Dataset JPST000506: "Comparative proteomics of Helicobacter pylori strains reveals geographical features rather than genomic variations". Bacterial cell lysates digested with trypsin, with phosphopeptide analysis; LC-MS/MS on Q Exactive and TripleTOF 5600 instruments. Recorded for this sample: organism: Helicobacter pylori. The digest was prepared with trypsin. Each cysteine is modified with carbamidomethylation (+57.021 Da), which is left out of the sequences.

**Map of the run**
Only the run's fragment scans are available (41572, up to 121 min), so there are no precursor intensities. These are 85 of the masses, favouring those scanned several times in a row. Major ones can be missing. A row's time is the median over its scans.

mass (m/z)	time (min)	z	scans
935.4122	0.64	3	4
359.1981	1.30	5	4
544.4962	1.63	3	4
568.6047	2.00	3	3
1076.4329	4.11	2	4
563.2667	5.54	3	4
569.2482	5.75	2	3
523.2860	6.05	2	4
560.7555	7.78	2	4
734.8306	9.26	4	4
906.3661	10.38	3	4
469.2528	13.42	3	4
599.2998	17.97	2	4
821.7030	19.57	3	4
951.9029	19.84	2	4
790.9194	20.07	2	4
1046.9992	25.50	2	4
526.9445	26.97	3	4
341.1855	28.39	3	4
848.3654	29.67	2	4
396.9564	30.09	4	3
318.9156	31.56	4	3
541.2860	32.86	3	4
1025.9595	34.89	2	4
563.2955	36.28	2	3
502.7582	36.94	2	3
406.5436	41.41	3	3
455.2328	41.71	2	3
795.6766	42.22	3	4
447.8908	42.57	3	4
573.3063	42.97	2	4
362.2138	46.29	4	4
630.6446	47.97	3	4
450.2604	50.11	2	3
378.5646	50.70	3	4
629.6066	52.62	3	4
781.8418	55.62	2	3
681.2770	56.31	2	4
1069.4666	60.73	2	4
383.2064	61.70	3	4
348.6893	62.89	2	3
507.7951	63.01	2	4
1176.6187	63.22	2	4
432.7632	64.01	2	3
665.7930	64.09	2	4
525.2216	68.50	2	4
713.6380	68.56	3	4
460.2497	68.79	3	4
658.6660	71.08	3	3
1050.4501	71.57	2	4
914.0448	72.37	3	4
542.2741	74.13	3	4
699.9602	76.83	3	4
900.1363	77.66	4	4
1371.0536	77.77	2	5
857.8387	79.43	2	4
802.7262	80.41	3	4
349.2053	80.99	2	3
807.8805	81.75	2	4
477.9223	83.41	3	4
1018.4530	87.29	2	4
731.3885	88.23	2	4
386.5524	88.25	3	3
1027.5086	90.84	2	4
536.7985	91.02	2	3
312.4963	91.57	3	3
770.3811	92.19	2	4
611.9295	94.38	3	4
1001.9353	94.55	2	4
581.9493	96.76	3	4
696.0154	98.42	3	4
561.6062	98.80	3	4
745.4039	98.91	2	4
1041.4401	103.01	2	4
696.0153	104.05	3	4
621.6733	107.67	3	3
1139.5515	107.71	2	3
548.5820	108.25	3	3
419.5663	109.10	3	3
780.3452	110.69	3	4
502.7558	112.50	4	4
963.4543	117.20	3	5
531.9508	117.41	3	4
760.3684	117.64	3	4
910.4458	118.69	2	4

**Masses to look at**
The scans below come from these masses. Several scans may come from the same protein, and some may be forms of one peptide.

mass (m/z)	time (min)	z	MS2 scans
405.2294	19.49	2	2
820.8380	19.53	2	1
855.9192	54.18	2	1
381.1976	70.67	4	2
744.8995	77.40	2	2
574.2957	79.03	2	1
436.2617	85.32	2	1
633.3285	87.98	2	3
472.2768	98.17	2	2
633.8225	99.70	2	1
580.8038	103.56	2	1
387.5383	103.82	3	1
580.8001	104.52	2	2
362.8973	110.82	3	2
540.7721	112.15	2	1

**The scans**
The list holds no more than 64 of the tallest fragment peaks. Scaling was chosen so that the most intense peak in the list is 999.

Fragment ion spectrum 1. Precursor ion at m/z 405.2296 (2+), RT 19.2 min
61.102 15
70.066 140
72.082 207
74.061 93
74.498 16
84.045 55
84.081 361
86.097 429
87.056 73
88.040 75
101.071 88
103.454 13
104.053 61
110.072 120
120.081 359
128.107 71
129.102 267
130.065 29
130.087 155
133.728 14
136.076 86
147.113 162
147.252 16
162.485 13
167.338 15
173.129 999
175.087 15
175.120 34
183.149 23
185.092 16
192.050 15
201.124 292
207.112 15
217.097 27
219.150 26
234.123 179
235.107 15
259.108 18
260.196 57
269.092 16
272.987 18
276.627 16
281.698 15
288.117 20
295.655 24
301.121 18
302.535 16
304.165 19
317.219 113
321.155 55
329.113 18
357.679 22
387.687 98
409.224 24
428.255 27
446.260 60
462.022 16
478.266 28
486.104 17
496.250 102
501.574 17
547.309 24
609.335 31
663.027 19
Peaks accounted for:
72.08 Imm-V
74.06 a(1)
86.10 Imm-L/I
136.08 Imm-Y
173.13 a(2)
175.12 y(1)
201.12 b(2)
207.11 internal AY-CO
235.11 internal AY
321.16 y(2)-NH3
409.22 y(3)
496.25 y(4)
609.34 y(5)
Candidate: TVLSAYR, 0.85 / anything else, 0.15
From: Cag pathogenicity island protein (HP0537, Q75XP2)

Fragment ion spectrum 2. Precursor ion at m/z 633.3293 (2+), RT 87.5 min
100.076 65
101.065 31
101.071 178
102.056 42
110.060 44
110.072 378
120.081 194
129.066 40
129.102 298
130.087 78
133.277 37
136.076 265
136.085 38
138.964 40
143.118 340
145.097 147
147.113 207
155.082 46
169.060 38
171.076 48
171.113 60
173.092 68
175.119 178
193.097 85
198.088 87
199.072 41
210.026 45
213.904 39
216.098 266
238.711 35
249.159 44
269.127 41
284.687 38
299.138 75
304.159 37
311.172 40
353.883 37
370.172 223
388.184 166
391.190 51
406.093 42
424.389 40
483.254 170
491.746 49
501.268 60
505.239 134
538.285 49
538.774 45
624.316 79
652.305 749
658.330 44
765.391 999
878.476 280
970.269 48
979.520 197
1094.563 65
Peaks accounted for:
102.06 Imm-E
120.08 Imm-F
145.10 a(2)
155.08 b(2)-H2O
173.09 b(2)
175.12 y(1)
198.09 internal TN-H2O
216.10 internal TN
269.13 b(3)-H2O
304.16 y(2)
370.17 b(4)-H2O
388.18 b(4)
391.19 y(3)
483.25 b(5)-H2O
501.27 b(5)
505.24 y(4)
538.29 y(9)-H2O 2+
538.77 y(9)-NH3 2+
652.31 y(5)
765.39 y(6)
878.48 y(7)
979.52 y(8)
Candidate: ATNTLIFNSER, 0.99
From: Cag pathogenicity island protein (HP0537, Q75XP2)

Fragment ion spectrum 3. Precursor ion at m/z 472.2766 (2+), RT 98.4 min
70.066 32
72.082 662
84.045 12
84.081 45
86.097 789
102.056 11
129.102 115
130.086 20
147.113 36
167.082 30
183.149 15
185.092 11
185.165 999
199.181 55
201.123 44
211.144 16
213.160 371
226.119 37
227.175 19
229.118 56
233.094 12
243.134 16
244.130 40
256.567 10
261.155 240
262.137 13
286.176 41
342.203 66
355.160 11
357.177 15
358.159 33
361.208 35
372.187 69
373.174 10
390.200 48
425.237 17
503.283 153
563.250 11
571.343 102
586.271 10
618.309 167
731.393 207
Peaks accounted for:
72.08 Imm-V
84.05 Imm-E-H2O
84.08 Imm-K-NH3
86.10 Imm-L/I
102.06 Imm-E
129.10 y(1)-H2O
130.09 y(1)-NH3
147.11 y(1)
185.17 a(2)
199.18 internal LL-CO
201.12 internal LD-CO
213.16 b(2)
227.18 internal LL
229.12 internal LD
243.13 internal LE
244.13 y(2)-NH3
261.16 y(2)
342.20 internal LLD
357.18 internal LEN
358.16 internal DLE
372.19 y(3)-H2O
373.17 y(3)-NH3
390.20 y(3)
503.28 y(4)
618.31 y(5)
731.39 y(6)
Candidate: VLLDLENK, 0.99
From: Cag pathogenicity island protein (HP0537, Q75XP2)

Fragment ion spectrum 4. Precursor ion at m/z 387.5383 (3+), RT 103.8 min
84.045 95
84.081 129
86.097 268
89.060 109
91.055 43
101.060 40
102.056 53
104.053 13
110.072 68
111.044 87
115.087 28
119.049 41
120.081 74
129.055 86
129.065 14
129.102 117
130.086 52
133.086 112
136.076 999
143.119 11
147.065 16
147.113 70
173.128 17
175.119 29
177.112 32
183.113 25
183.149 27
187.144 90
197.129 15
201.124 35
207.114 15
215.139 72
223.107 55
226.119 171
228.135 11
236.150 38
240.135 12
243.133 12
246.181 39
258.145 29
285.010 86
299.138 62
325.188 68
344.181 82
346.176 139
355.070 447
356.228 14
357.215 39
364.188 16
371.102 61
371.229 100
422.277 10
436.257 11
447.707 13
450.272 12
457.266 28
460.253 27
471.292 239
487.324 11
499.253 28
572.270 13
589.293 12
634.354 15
Peaks accounted for:
84.05 Imm-Q-NH3
84.08 Imm-K-NH3
86.10 Imm-L/I
129.10 y(1)-H2O
130.09 y(1)-NH3
136.08 Imm-Y
147.11 y(1)
173.13 a(2)
183.11 b(2)-H2O
201.12 b(2)
226.12 internal PQ
228.14 internal QV
236.15 y(4) 2+
246.18 y(2)
325.19 internal PQV
346.18 b(3)-H2O
356.23 y(3)-H2O
357.22 y(3)-NH3
364.19 b(3)
471.29 y(4)
634.35 y(5)
Candidate: LSYYYPQVK, 0.99
From: Cag pathogenicity island protein (HP0537, Q75XP2)

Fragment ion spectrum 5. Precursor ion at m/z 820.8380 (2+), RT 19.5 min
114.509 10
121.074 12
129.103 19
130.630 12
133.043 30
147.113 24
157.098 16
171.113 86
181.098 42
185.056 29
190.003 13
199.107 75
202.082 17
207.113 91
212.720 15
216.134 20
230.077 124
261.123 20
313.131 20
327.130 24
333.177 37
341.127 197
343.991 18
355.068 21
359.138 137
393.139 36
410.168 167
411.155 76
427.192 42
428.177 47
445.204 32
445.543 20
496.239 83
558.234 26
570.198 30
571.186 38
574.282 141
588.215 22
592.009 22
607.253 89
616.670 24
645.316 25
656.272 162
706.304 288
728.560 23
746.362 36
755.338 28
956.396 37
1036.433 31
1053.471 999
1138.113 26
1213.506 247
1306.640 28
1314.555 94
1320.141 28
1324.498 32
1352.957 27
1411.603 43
Peaks accounted for:
129.10 y(1)-H2O
133.04 Imm-C(cam)
147.11 y(1)
171.11 internal PT-CO
181.10 internal PT-H2O
199.11 internal PT
202.08 a(2)
230.08 b(2)
327.13 b(3)
333.18 y(3)
341.13 internal PTC-H2O
359.14 internal PTC
410.17 b(4)-H2O
411.16 b(4)-NH3
428.18 b(4)
496.24 y(4)
558.23 internal PNSVC
570.20 b(5)-H2O
571.19 b(5)-NH3
588.22 b(5)
607.25 y(10) 2+
656.27 y(5)
706.30 y(12) 2+
755.34 y(6)
1036.43 y(9)-NH3
1053.47 y(9)
1213.51 y(10)
1314.56 y(11)
1411.60 y(12)
Candidate: DNPTCPNSVCYGEK, 0.99
From: Outer membrane beta-barrel protein (RGC63_07230, A0AAW9KRM3)

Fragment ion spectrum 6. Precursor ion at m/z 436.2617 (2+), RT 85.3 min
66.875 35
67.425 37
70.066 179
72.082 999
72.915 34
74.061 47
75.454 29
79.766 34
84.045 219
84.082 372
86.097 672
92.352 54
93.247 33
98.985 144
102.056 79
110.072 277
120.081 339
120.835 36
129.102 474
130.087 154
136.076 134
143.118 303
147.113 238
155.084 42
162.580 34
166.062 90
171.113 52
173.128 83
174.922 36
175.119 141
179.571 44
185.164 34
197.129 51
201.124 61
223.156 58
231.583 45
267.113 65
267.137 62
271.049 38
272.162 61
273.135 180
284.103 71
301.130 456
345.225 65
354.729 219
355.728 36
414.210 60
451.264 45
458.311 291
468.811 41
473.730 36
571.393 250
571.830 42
Peaks accounted for:
86.10 Imm-L/I
110.07 Imm-H
136.08 Imm-Y
175.12 y(1)
273.14 a(2)
301.13 b(2)
345.23 y(3)
354.73 y(6) 2+
414.21 b(3)
458.31 y(4)
571.39 y(5)
Candidate: YHILGLR, 0.98
From: Outer membrane beta-barrel protein (RGC63_07230, A0AAW9KRM3)

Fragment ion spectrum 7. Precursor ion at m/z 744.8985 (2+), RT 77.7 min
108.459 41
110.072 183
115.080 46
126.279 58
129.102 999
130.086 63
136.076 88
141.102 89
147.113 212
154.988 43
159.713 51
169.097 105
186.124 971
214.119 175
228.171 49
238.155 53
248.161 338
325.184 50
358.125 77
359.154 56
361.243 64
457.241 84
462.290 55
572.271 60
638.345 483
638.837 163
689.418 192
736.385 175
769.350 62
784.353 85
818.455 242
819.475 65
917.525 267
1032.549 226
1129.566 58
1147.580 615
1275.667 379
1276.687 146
Peaks accounted for:
129.10 y(1)-H2O
130.09 y(1)-NH3
147.11 y(1)
186.12 a(2)
214.12 b(2)
228.17 internal VK
248.16 y(2)
325.18 b(3)-NH3
359.15 internal KDD
361.24 y(3)
457.24 b(4)
462.29 y(4)
572.27 b(5)
638.35 y(11) 2+
689.42 y(6)
736.39 p-NH3 2+
818.46 y(7)
917.53 y(8)
1032.55 y(9)
1129.57 y(10)-H2O
1147.58 y(10)
1275.67 y(11)
Candidate: NVKDDVELNTLTK, 0.99
From: Cag pathogenicity island protein (HP0537, Q75XP2)

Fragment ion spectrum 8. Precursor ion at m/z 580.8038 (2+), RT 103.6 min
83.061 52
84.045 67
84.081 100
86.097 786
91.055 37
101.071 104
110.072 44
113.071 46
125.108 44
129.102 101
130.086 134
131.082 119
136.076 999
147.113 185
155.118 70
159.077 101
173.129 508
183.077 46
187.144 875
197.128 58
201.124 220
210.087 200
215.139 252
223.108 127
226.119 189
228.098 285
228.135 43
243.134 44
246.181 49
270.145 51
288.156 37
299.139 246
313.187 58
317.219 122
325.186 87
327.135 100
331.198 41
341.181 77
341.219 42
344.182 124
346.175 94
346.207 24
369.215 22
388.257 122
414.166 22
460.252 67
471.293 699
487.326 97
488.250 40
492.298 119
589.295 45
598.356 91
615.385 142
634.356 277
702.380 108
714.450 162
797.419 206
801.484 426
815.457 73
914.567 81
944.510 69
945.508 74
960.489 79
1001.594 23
The same neutral mass as scan 4, in a different charge state and at about the same time. Recurring here: scan 4's b(2), y(1), y(2), y(4) and y(5).
Peaks accounted for:
84.05 Imm-Q-NH3
84.08 Imm-K-NH3
86.10 Imm-L/I
101.07 Imm-Q
129.10 y(1)-H2O
130.09 y(1)-NH3
136.08 Imm-Y
147.11 y(1)
173.13 a(2)
201.12 b(2)
226.12 internal PQ
228.14 internal QV
246.18 y(2)
299.14 internal YY-CO
325.19 internal PQV
327.14 internal YY
346.18 b(3)-H2O
414.17 internal SYY
471.29 y(4)
488.25 internal YPQV
634.36 y(5)
797.42 y(6)
960.49 y(7)
Candidate: LSYYYPQVK, 0.99
From: Cag pathogenicity island protein (HP0537, Q75XP2)
Probable co-eluting peptide: ASSLSVQVAGLK (2+), giving b(2) 159.08, y(3) 317.22, y(4) 388.26, y(5) 487.33, y(6) 615.39, y(7) 714.45, y(8) 801.48, y(9) 914.57, y(10) 1001.59

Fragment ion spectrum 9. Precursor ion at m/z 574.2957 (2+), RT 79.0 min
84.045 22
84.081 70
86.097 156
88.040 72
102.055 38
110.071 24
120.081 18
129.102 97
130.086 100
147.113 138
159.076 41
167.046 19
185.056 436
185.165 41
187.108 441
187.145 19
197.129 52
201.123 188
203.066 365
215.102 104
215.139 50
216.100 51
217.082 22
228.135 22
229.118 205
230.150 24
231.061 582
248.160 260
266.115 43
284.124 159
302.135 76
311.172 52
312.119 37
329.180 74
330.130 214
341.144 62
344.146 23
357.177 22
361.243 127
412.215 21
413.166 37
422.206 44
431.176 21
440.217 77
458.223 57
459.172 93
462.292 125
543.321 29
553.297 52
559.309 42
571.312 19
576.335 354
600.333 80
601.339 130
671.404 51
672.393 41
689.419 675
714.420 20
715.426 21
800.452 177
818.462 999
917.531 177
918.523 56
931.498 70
Compared with scan 7, the neutral mass is about 341.21 Da lighter. Recurring here: scan 7's y(1), y(2), y(3), y(4), y(6), y(7) and y(8). Moved by the same mass: scan 7's b(5) to 231.06 (b(2) here).
Peaks accounted for:
84.05 Imm-E-H2O
84.08 Imm-K-NH3
86.10 Imm-L/I
88.04 a(1)
102.06 Imm-E
129.10 y(1)-H2O
130.09 y(1)-NH3
147.11 y(1)
187.11 internal DV-CO
187.15 internal TL-CO
197.13 internal TL-H2O
201.12 internal VE-CO
203.07 a(2)
215.10 internal DV
215.14 internal TL
216.10 internal NT
228.14 internal LN
229.12 internal VE
230.15 y(2)-H2O
231.06 b(2)
248.16 y(2)
302.14 a(3)
311.17 internal LNT-H2O
312.12 b(3)-H2O
329.18 internal LNT
330.13 b(3)
344.15 internal DVE
357.18 internal ELN
361.24 y(3)
431.18 a(4)
458.22 internal ELNT
459.17 b(4)
462.29 y(4)
559.31 y(5)-NH3
576.34 y(5)
671.40 y(6)-H2O
672.39 y(6)-NH3
689.42 y(6)
800.45 y(7)-H2O
818.46 y(7)
917.53 y(8)
Candidate: DDVELNTLTK, 0.99
From: Cag pathogenicity island protein (HP0537, Q75XP2)

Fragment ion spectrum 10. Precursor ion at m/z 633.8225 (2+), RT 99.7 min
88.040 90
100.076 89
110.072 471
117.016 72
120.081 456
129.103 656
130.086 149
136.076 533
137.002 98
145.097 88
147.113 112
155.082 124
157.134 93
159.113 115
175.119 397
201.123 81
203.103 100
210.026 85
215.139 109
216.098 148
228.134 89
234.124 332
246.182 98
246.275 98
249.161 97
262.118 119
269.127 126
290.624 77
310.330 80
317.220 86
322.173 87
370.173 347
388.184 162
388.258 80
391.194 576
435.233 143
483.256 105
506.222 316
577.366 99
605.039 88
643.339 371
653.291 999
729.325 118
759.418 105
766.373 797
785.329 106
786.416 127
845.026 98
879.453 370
Compared with scan 2, the neutral mass is about 0.99 Da heavier. The peaks in common include that scan's b(4), y(1) and y(3). Shifted by that mass: that scan's y(4) to 506.22, y(5) to 653.29, y(6) to 766.37, y(7) to 879.45.
Peaks accounted for:
120.08 Imm-F
145.10 a(2)
155.08 b(2)-H2O
175.12 y(1)
215.14 internal TL
216.10 internal TN
269.13 b(3)-H2O
370.17 b(4)-H2O
388.18 b(4)
391.19 y(3)
483.26 b(5)-H2O
506.22 y(4)
653.29 y(5)
766.37 y(6)
879.45 y(7)
Candidate: ATNTLIFN[+0.9840]SER, 0.99
From: Cag pathogenicity island protein (HP0537, Q75XP2)

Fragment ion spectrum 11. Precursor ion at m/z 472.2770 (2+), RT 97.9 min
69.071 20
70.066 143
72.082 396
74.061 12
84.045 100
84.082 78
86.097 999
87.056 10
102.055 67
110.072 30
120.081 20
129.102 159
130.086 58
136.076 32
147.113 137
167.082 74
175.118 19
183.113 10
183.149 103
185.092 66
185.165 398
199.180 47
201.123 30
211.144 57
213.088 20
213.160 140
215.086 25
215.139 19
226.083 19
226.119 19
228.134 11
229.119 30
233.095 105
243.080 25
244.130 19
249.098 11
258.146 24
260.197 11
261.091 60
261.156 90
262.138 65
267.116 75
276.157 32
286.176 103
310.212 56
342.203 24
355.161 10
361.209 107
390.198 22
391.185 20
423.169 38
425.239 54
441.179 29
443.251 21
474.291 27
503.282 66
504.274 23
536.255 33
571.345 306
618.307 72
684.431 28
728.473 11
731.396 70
Same precursor as scan 3. Recurring here: scan 3's b(2), y(1), y(2), y(3), y(4), y(5) and y(6).
Peaks accounted for:
72.08 Imm-V
84.05 Imm-E-H2O
84.08 Imm-K-NH3
86.10 Imm-L/I
87.06 Imm-N
102.06 Imm-E
129.10 y(1)-H2O
130.09 y(1)-NH3
147.11 y(1)
185.17 a(2)
201.12 internal LD-CO
213.16 b(2)
229.12 internal LD
244.13 y(2)-NH3
261.16 y(2)
342.20 internal LLD
390.20 y(3)
503.28 y(4)
618.31 y(5)
731.40 y(6)
Candidate: VLLDLENK, 0.99
From: Cag pathogenicity island protein (HP0537, Q75XP2)

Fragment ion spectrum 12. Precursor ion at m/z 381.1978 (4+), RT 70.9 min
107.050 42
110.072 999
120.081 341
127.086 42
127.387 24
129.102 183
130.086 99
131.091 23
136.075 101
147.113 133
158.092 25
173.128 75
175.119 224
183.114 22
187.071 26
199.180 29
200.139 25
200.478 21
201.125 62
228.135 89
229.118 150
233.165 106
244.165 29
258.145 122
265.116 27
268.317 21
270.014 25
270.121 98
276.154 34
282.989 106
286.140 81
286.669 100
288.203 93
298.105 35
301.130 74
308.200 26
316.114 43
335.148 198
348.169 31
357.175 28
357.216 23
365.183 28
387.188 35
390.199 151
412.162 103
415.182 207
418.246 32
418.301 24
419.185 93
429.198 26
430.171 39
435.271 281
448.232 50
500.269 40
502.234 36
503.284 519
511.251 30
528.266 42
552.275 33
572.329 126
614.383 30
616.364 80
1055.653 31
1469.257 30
Peaks accounted for:
110.07 Imm-H
120.08 Imm-F
136.08 Imm-Y
158.09 y(1)-NH3
175.12 y(1)
200.14 internal NL-CO
228.14 internal NL
286.67 y(4) 2+
288.20 y(2)
301.13 b(2)
412.16 b(3)-H2O
418.25 y(3)-NH3
419.19 b(7) 2+
430.17 b(3)
435.27 y(3)
572.33 y(4)
Candidate: HYEHGVNLHFIR, 0.99
From: 5-formyltetrahydrofolate cyclo-ligase (RGC63_05340, A0AAW9K9W8)

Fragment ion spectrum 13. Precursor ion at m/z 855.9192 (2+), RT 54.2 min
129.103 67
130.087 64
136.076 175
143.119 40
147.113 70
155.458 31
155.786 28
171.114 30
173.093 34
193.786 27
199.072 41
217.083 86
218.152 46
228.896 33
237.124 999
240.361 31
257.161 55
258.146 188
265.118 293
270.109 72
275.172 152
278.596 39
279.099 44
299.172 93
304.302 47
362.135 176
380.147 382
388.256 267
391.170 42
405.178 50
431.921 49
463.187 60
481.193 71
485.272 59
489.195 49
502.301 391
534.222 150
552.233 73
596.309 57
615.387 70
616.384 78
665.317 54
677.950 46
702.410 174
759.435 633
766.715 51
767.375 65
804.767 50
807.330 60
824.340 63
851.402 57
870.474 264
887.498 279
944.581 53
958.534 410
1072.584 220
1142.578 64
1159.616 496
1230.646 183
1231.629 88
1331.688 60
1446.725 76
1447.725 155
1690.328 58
Peaks accounted for:
129.10 y(1)-H2O
130.09 y(1)-NH3
136.08 Imm-Y
147.11 y(1)
173.09 internal TA
199.07 internal DT-H2O
217.08 internal DT
237.12 a(2)
257.16 y(2)-H2O
258.15 y(2)-NH3
265.12 b(2)
275.17 y(2)
279.10 internal YD
362.14 b(3)-H2O
380.15 b(3)
388.26 y(3)
463.19 b(4)-H2O
481.19 b(4)
485.27 y(4)-NH3
502.30 y(4)
534.22 b(5)-H2O
552.23 b(5)
615.39 y(5)
702.41 y(6)
759.44 y(7)
807.33 b(8)-NH3
824.34 b(8)
870.47 y(8)-NH3
887.50 y(8)
958.53 y(9)
1072.58 y(10)
1142.58 y(11)-NH3
1159.62 y(11)
1230.65 y(12)
1331.69 y(13)
1446.73 y(14)
Candidate: TYDTASNAQGSLNLQK, 0.99
From: a variant or close relative of Outer membrane beta-barrel protein (RGC63_07230, A0AAW9KRM3)

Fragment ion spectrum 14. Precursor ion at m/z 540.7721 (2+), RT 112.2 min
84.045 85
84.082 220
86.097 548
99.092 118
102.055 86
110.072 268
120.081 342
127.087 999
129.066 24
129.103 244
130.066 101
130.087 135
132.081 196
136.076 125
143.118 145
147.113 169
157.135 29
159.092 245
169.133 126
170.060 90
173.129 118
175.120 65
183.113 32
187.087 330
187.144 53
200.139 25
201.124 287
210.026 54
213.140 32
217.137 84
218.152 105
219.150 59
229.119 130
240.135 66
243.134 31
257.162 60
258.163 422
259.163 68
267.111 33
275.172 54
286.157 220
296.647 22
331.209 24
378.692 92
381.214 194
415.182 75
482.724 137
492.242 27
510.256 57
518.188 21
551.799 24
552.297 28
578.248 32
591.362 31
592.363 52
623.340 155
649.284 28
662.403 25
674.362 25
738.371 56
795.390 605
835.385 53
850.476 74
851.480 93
Peaks accounted for:
84.05 Imm-E-H2O
84.08 Imm-K-NH3
86.10 Imm-L/I
102.06 Imm-E
129.10 y(1)-H2O
130.09 y(1)-NH3
136.08 Imm-Y
147.11 y(1)
159.09 Imm-W
200.14 y(2)-H2O
201.12 y(2)-NH3
218.15 y(2)
229.12 internal DI
243.13 internal IE
258.16 a(2)
286.16 b(2)
381.21 y(3)
415.18 internal GDIE
482.72 y(8)-NH3 2+
492.24 y(4)-H2O
510.26 y(4)
623.34 y(5)
738.37 y(6)
795.39 y(7)
Candidate: VWGDIEYAK, 0.99
From: Outer membrane beta-barrel protein (RGC63_07230, A0AAW9KRM3)

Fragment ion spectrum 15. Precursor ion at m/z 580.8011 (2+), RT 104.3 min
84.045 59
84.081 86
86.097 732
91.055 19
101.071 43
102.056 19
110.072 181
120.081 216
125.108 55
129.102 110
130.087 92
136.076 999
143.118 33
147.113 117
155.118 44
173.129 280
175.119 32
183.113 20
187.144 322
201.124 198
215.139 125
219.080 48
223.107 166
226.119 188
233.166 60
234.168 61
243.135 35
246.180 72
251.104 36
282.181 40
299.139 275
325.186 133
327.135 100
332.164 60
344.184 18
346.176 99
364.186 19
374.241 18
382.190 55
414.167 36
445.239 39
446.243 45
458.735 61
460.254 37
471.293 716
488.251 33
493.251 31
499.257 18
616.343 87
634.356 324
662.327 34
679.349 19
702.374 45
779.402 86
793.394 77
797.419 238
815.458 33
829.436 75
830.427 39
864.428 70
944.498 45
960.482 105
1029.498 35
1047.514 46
Same precursor as scan 8. The peaks in common include that scan's b(2), y(1), y(2), y(4), y(5), y(6) and y(7).
Peaks accounted for:
84.05 Imm-Q-NH3
84.08 Imm-K-NH3
86.10 Imm-L/I
101.07 Imm-Q
129.10 y(1)-H2O
130.09 y(1)-NH3
136.08 Imm-Y
147.11 y(1)
173.13 a(2)
183.11 b(2)-H2O
201.12 b(2)
223.11 internal SY-CO
226.12 internal PQ
246.18 y(2)
251.10 internal SY
299.14 internal YY-CO
325.19 internal PQV
327.14 internal YY
346.18 b(3)-H2O
364.19 b(3)
374.24 y(3)
414.17 internal SYY
471.29 y(4)
488.25 internal YPQV
634.36 y(5)
797.42 y(6)
960.48 y(7)
1029.50 y(8)-H2O
1047.51 y(8)
Candidate: LSYYYPQVK, 0.99
From: Cag pathogenicity island protein (HP0537, Q75XP2)

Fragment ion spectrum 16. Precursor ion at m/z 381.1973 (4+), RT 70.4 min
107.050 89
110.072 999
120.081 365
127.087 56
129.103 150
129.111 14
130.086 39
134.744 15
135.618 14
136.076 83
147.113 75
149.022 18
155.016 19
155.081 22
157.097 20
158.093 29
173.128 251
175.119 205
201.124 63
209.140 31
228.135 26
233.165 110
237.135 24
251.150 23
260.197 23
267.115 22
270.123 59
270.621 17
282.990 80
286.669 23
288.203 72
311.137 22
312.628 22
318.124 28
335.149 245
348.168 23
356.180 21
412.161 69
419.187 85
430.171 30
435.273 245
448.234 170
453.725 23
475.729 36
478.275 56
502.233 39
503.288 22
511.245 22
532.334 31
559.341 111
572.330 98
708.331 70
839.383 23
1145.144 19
Same precursor as scan 12. Recurring here: that scan's b(3), b(7) 2+, y(1), y(2), y(3), y(4) and y(4) 2+.
Peaks accounted for:
110.07 Imm-H
120.08 Imm-F
129.10 internal GV-CO
136.08 Imm-Y
157.10 internal GV
158.09 y(1)-NH3
175.12 y(1)
228.14 internal NL
251.15 internal LH
286.67 y(4) 2+
288.20 y(2)
312.63 b(5) 2+
412.16 b(3)-H2O
419.19 b(7) 2+
430.17 b(3)
435.27 y(3)
475.73 b(8) 2+
478.28 y(8) 2+
572.33 y(4)
Candidate: HYEHGVNLHFIR, 0.99
From: 5-formyltetrahydrofolate cyclo-ligase (RGC63_05340, A0AAW9K9W8)

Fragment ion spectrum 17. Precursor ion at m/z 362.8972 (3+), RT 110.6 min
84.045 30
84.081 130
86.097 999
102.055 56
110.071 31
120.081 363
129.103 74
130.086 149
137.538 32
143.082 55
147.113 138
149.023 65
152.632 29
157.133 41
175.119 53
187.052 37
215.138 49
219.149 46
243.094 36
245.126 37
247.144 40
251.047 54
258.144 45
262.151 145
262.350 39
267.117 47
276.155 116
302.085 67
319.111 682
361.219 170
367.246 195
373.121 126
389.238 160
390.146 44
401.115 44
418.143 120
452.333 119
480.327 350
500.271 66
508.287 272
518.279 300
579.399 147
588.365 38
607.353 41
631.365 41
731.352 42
Peaks accounted for:
86.10 Imm-L/I
120.08 Imm-F
175.12 y(1)
219.15 internal VF-CO
245.13 y(2)-NH3
247.14 internal VF
262.15 y(2)
361.22 y(3)
367.25 b(3)
452.33 a(4)
480.33 b(4)
508.29 y(4)
579.40 b(5)
607.35 y(5)
Candidate: RPLIVFVSR, 0.99
From: 5-formyltetrahydrofolate cyclo-ligase (RGC63_05340, A0AAW9K9W8)

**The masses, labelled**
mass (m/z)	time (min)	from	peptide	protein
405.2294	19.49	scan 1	TVLSAYR	Cag pathogenicity island protein (Q75XP2)
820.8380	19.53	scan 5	DNPTCPNSVCYGEK	Outer membrane beta-barrel protein (A0AAW9KRM3)
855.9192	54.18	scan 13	TYDTASNAQGSLNLQK	a variant or close relative of Outer membrane beta-barrel protein (A0AAW9KRM3)
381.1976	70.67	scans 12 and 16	HYEHGVNLHFIR	5-formyltetrahydrofolate cyclo-ligase (A0AAW9K9W8)
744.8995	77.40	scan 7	NVKDDVELNTLTK	Cag pathogenicity island protein (Q75XP2)
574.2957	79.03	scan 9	DDVELNTLTK	Cag pathogenicity island protein (Q75XP2)
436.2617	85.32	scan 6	YHILGLR	Outer membrane beta-barrel protein (A0AAW9KRM3)
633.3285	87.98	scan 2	ATNTLIFNSER	Cag pathogenicity island protein (Q75XP2)
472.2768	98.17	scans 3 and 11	VLLDLENK	Cag pathogenicity island protein (Q75XP2)
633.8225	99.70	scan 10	ATNTLIFN[+0.9840]SER	Cag pathogenicity island protein (Q75XP2)
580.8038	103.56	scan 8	LSYYYPQVK	Cag pathogenicity island protein (Q75XP2)
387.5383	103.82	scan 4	LSYYYPQVK	Cag pathogenicity island protein (Q75XP2)
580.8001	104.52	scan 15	LSYYYPQVK	Cag pathogenicity island protein (Q75XP2)
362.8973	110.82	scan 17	RPLIVFVSR	5-formyltetrahydrofolate cyclo-ligase (A0AAW9K9W8)
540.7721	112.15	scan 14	VWGDIEYAK	Outer membrane beta-barrel protein (A0AAW9KRM3)

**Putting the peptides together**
- Scans 1, 2, 3, 4, 7, 8, 9, 10, 11 and 15: 6 peptides of Cag pathogenicity island protein (HP0537, Q75XP2). These scans cover residues 78-85, 147-155, 242-252, 279-291 and 360-366 of its 376 residues.
- Scans 5, 6, 13 and 14: 4 peptides of Outer membrane beta-barrel protein (RGC63_07230, A0AAW9KRM3) or of its close relatives.
- Scans 12, 16 and 17: 2 peptides of 5-formyltetrahydrofolate cyclo-ligase (RGC63_05340, A0AAW9K9W8). These scans cover residues 149-157 and 191-202 of its 224 residues.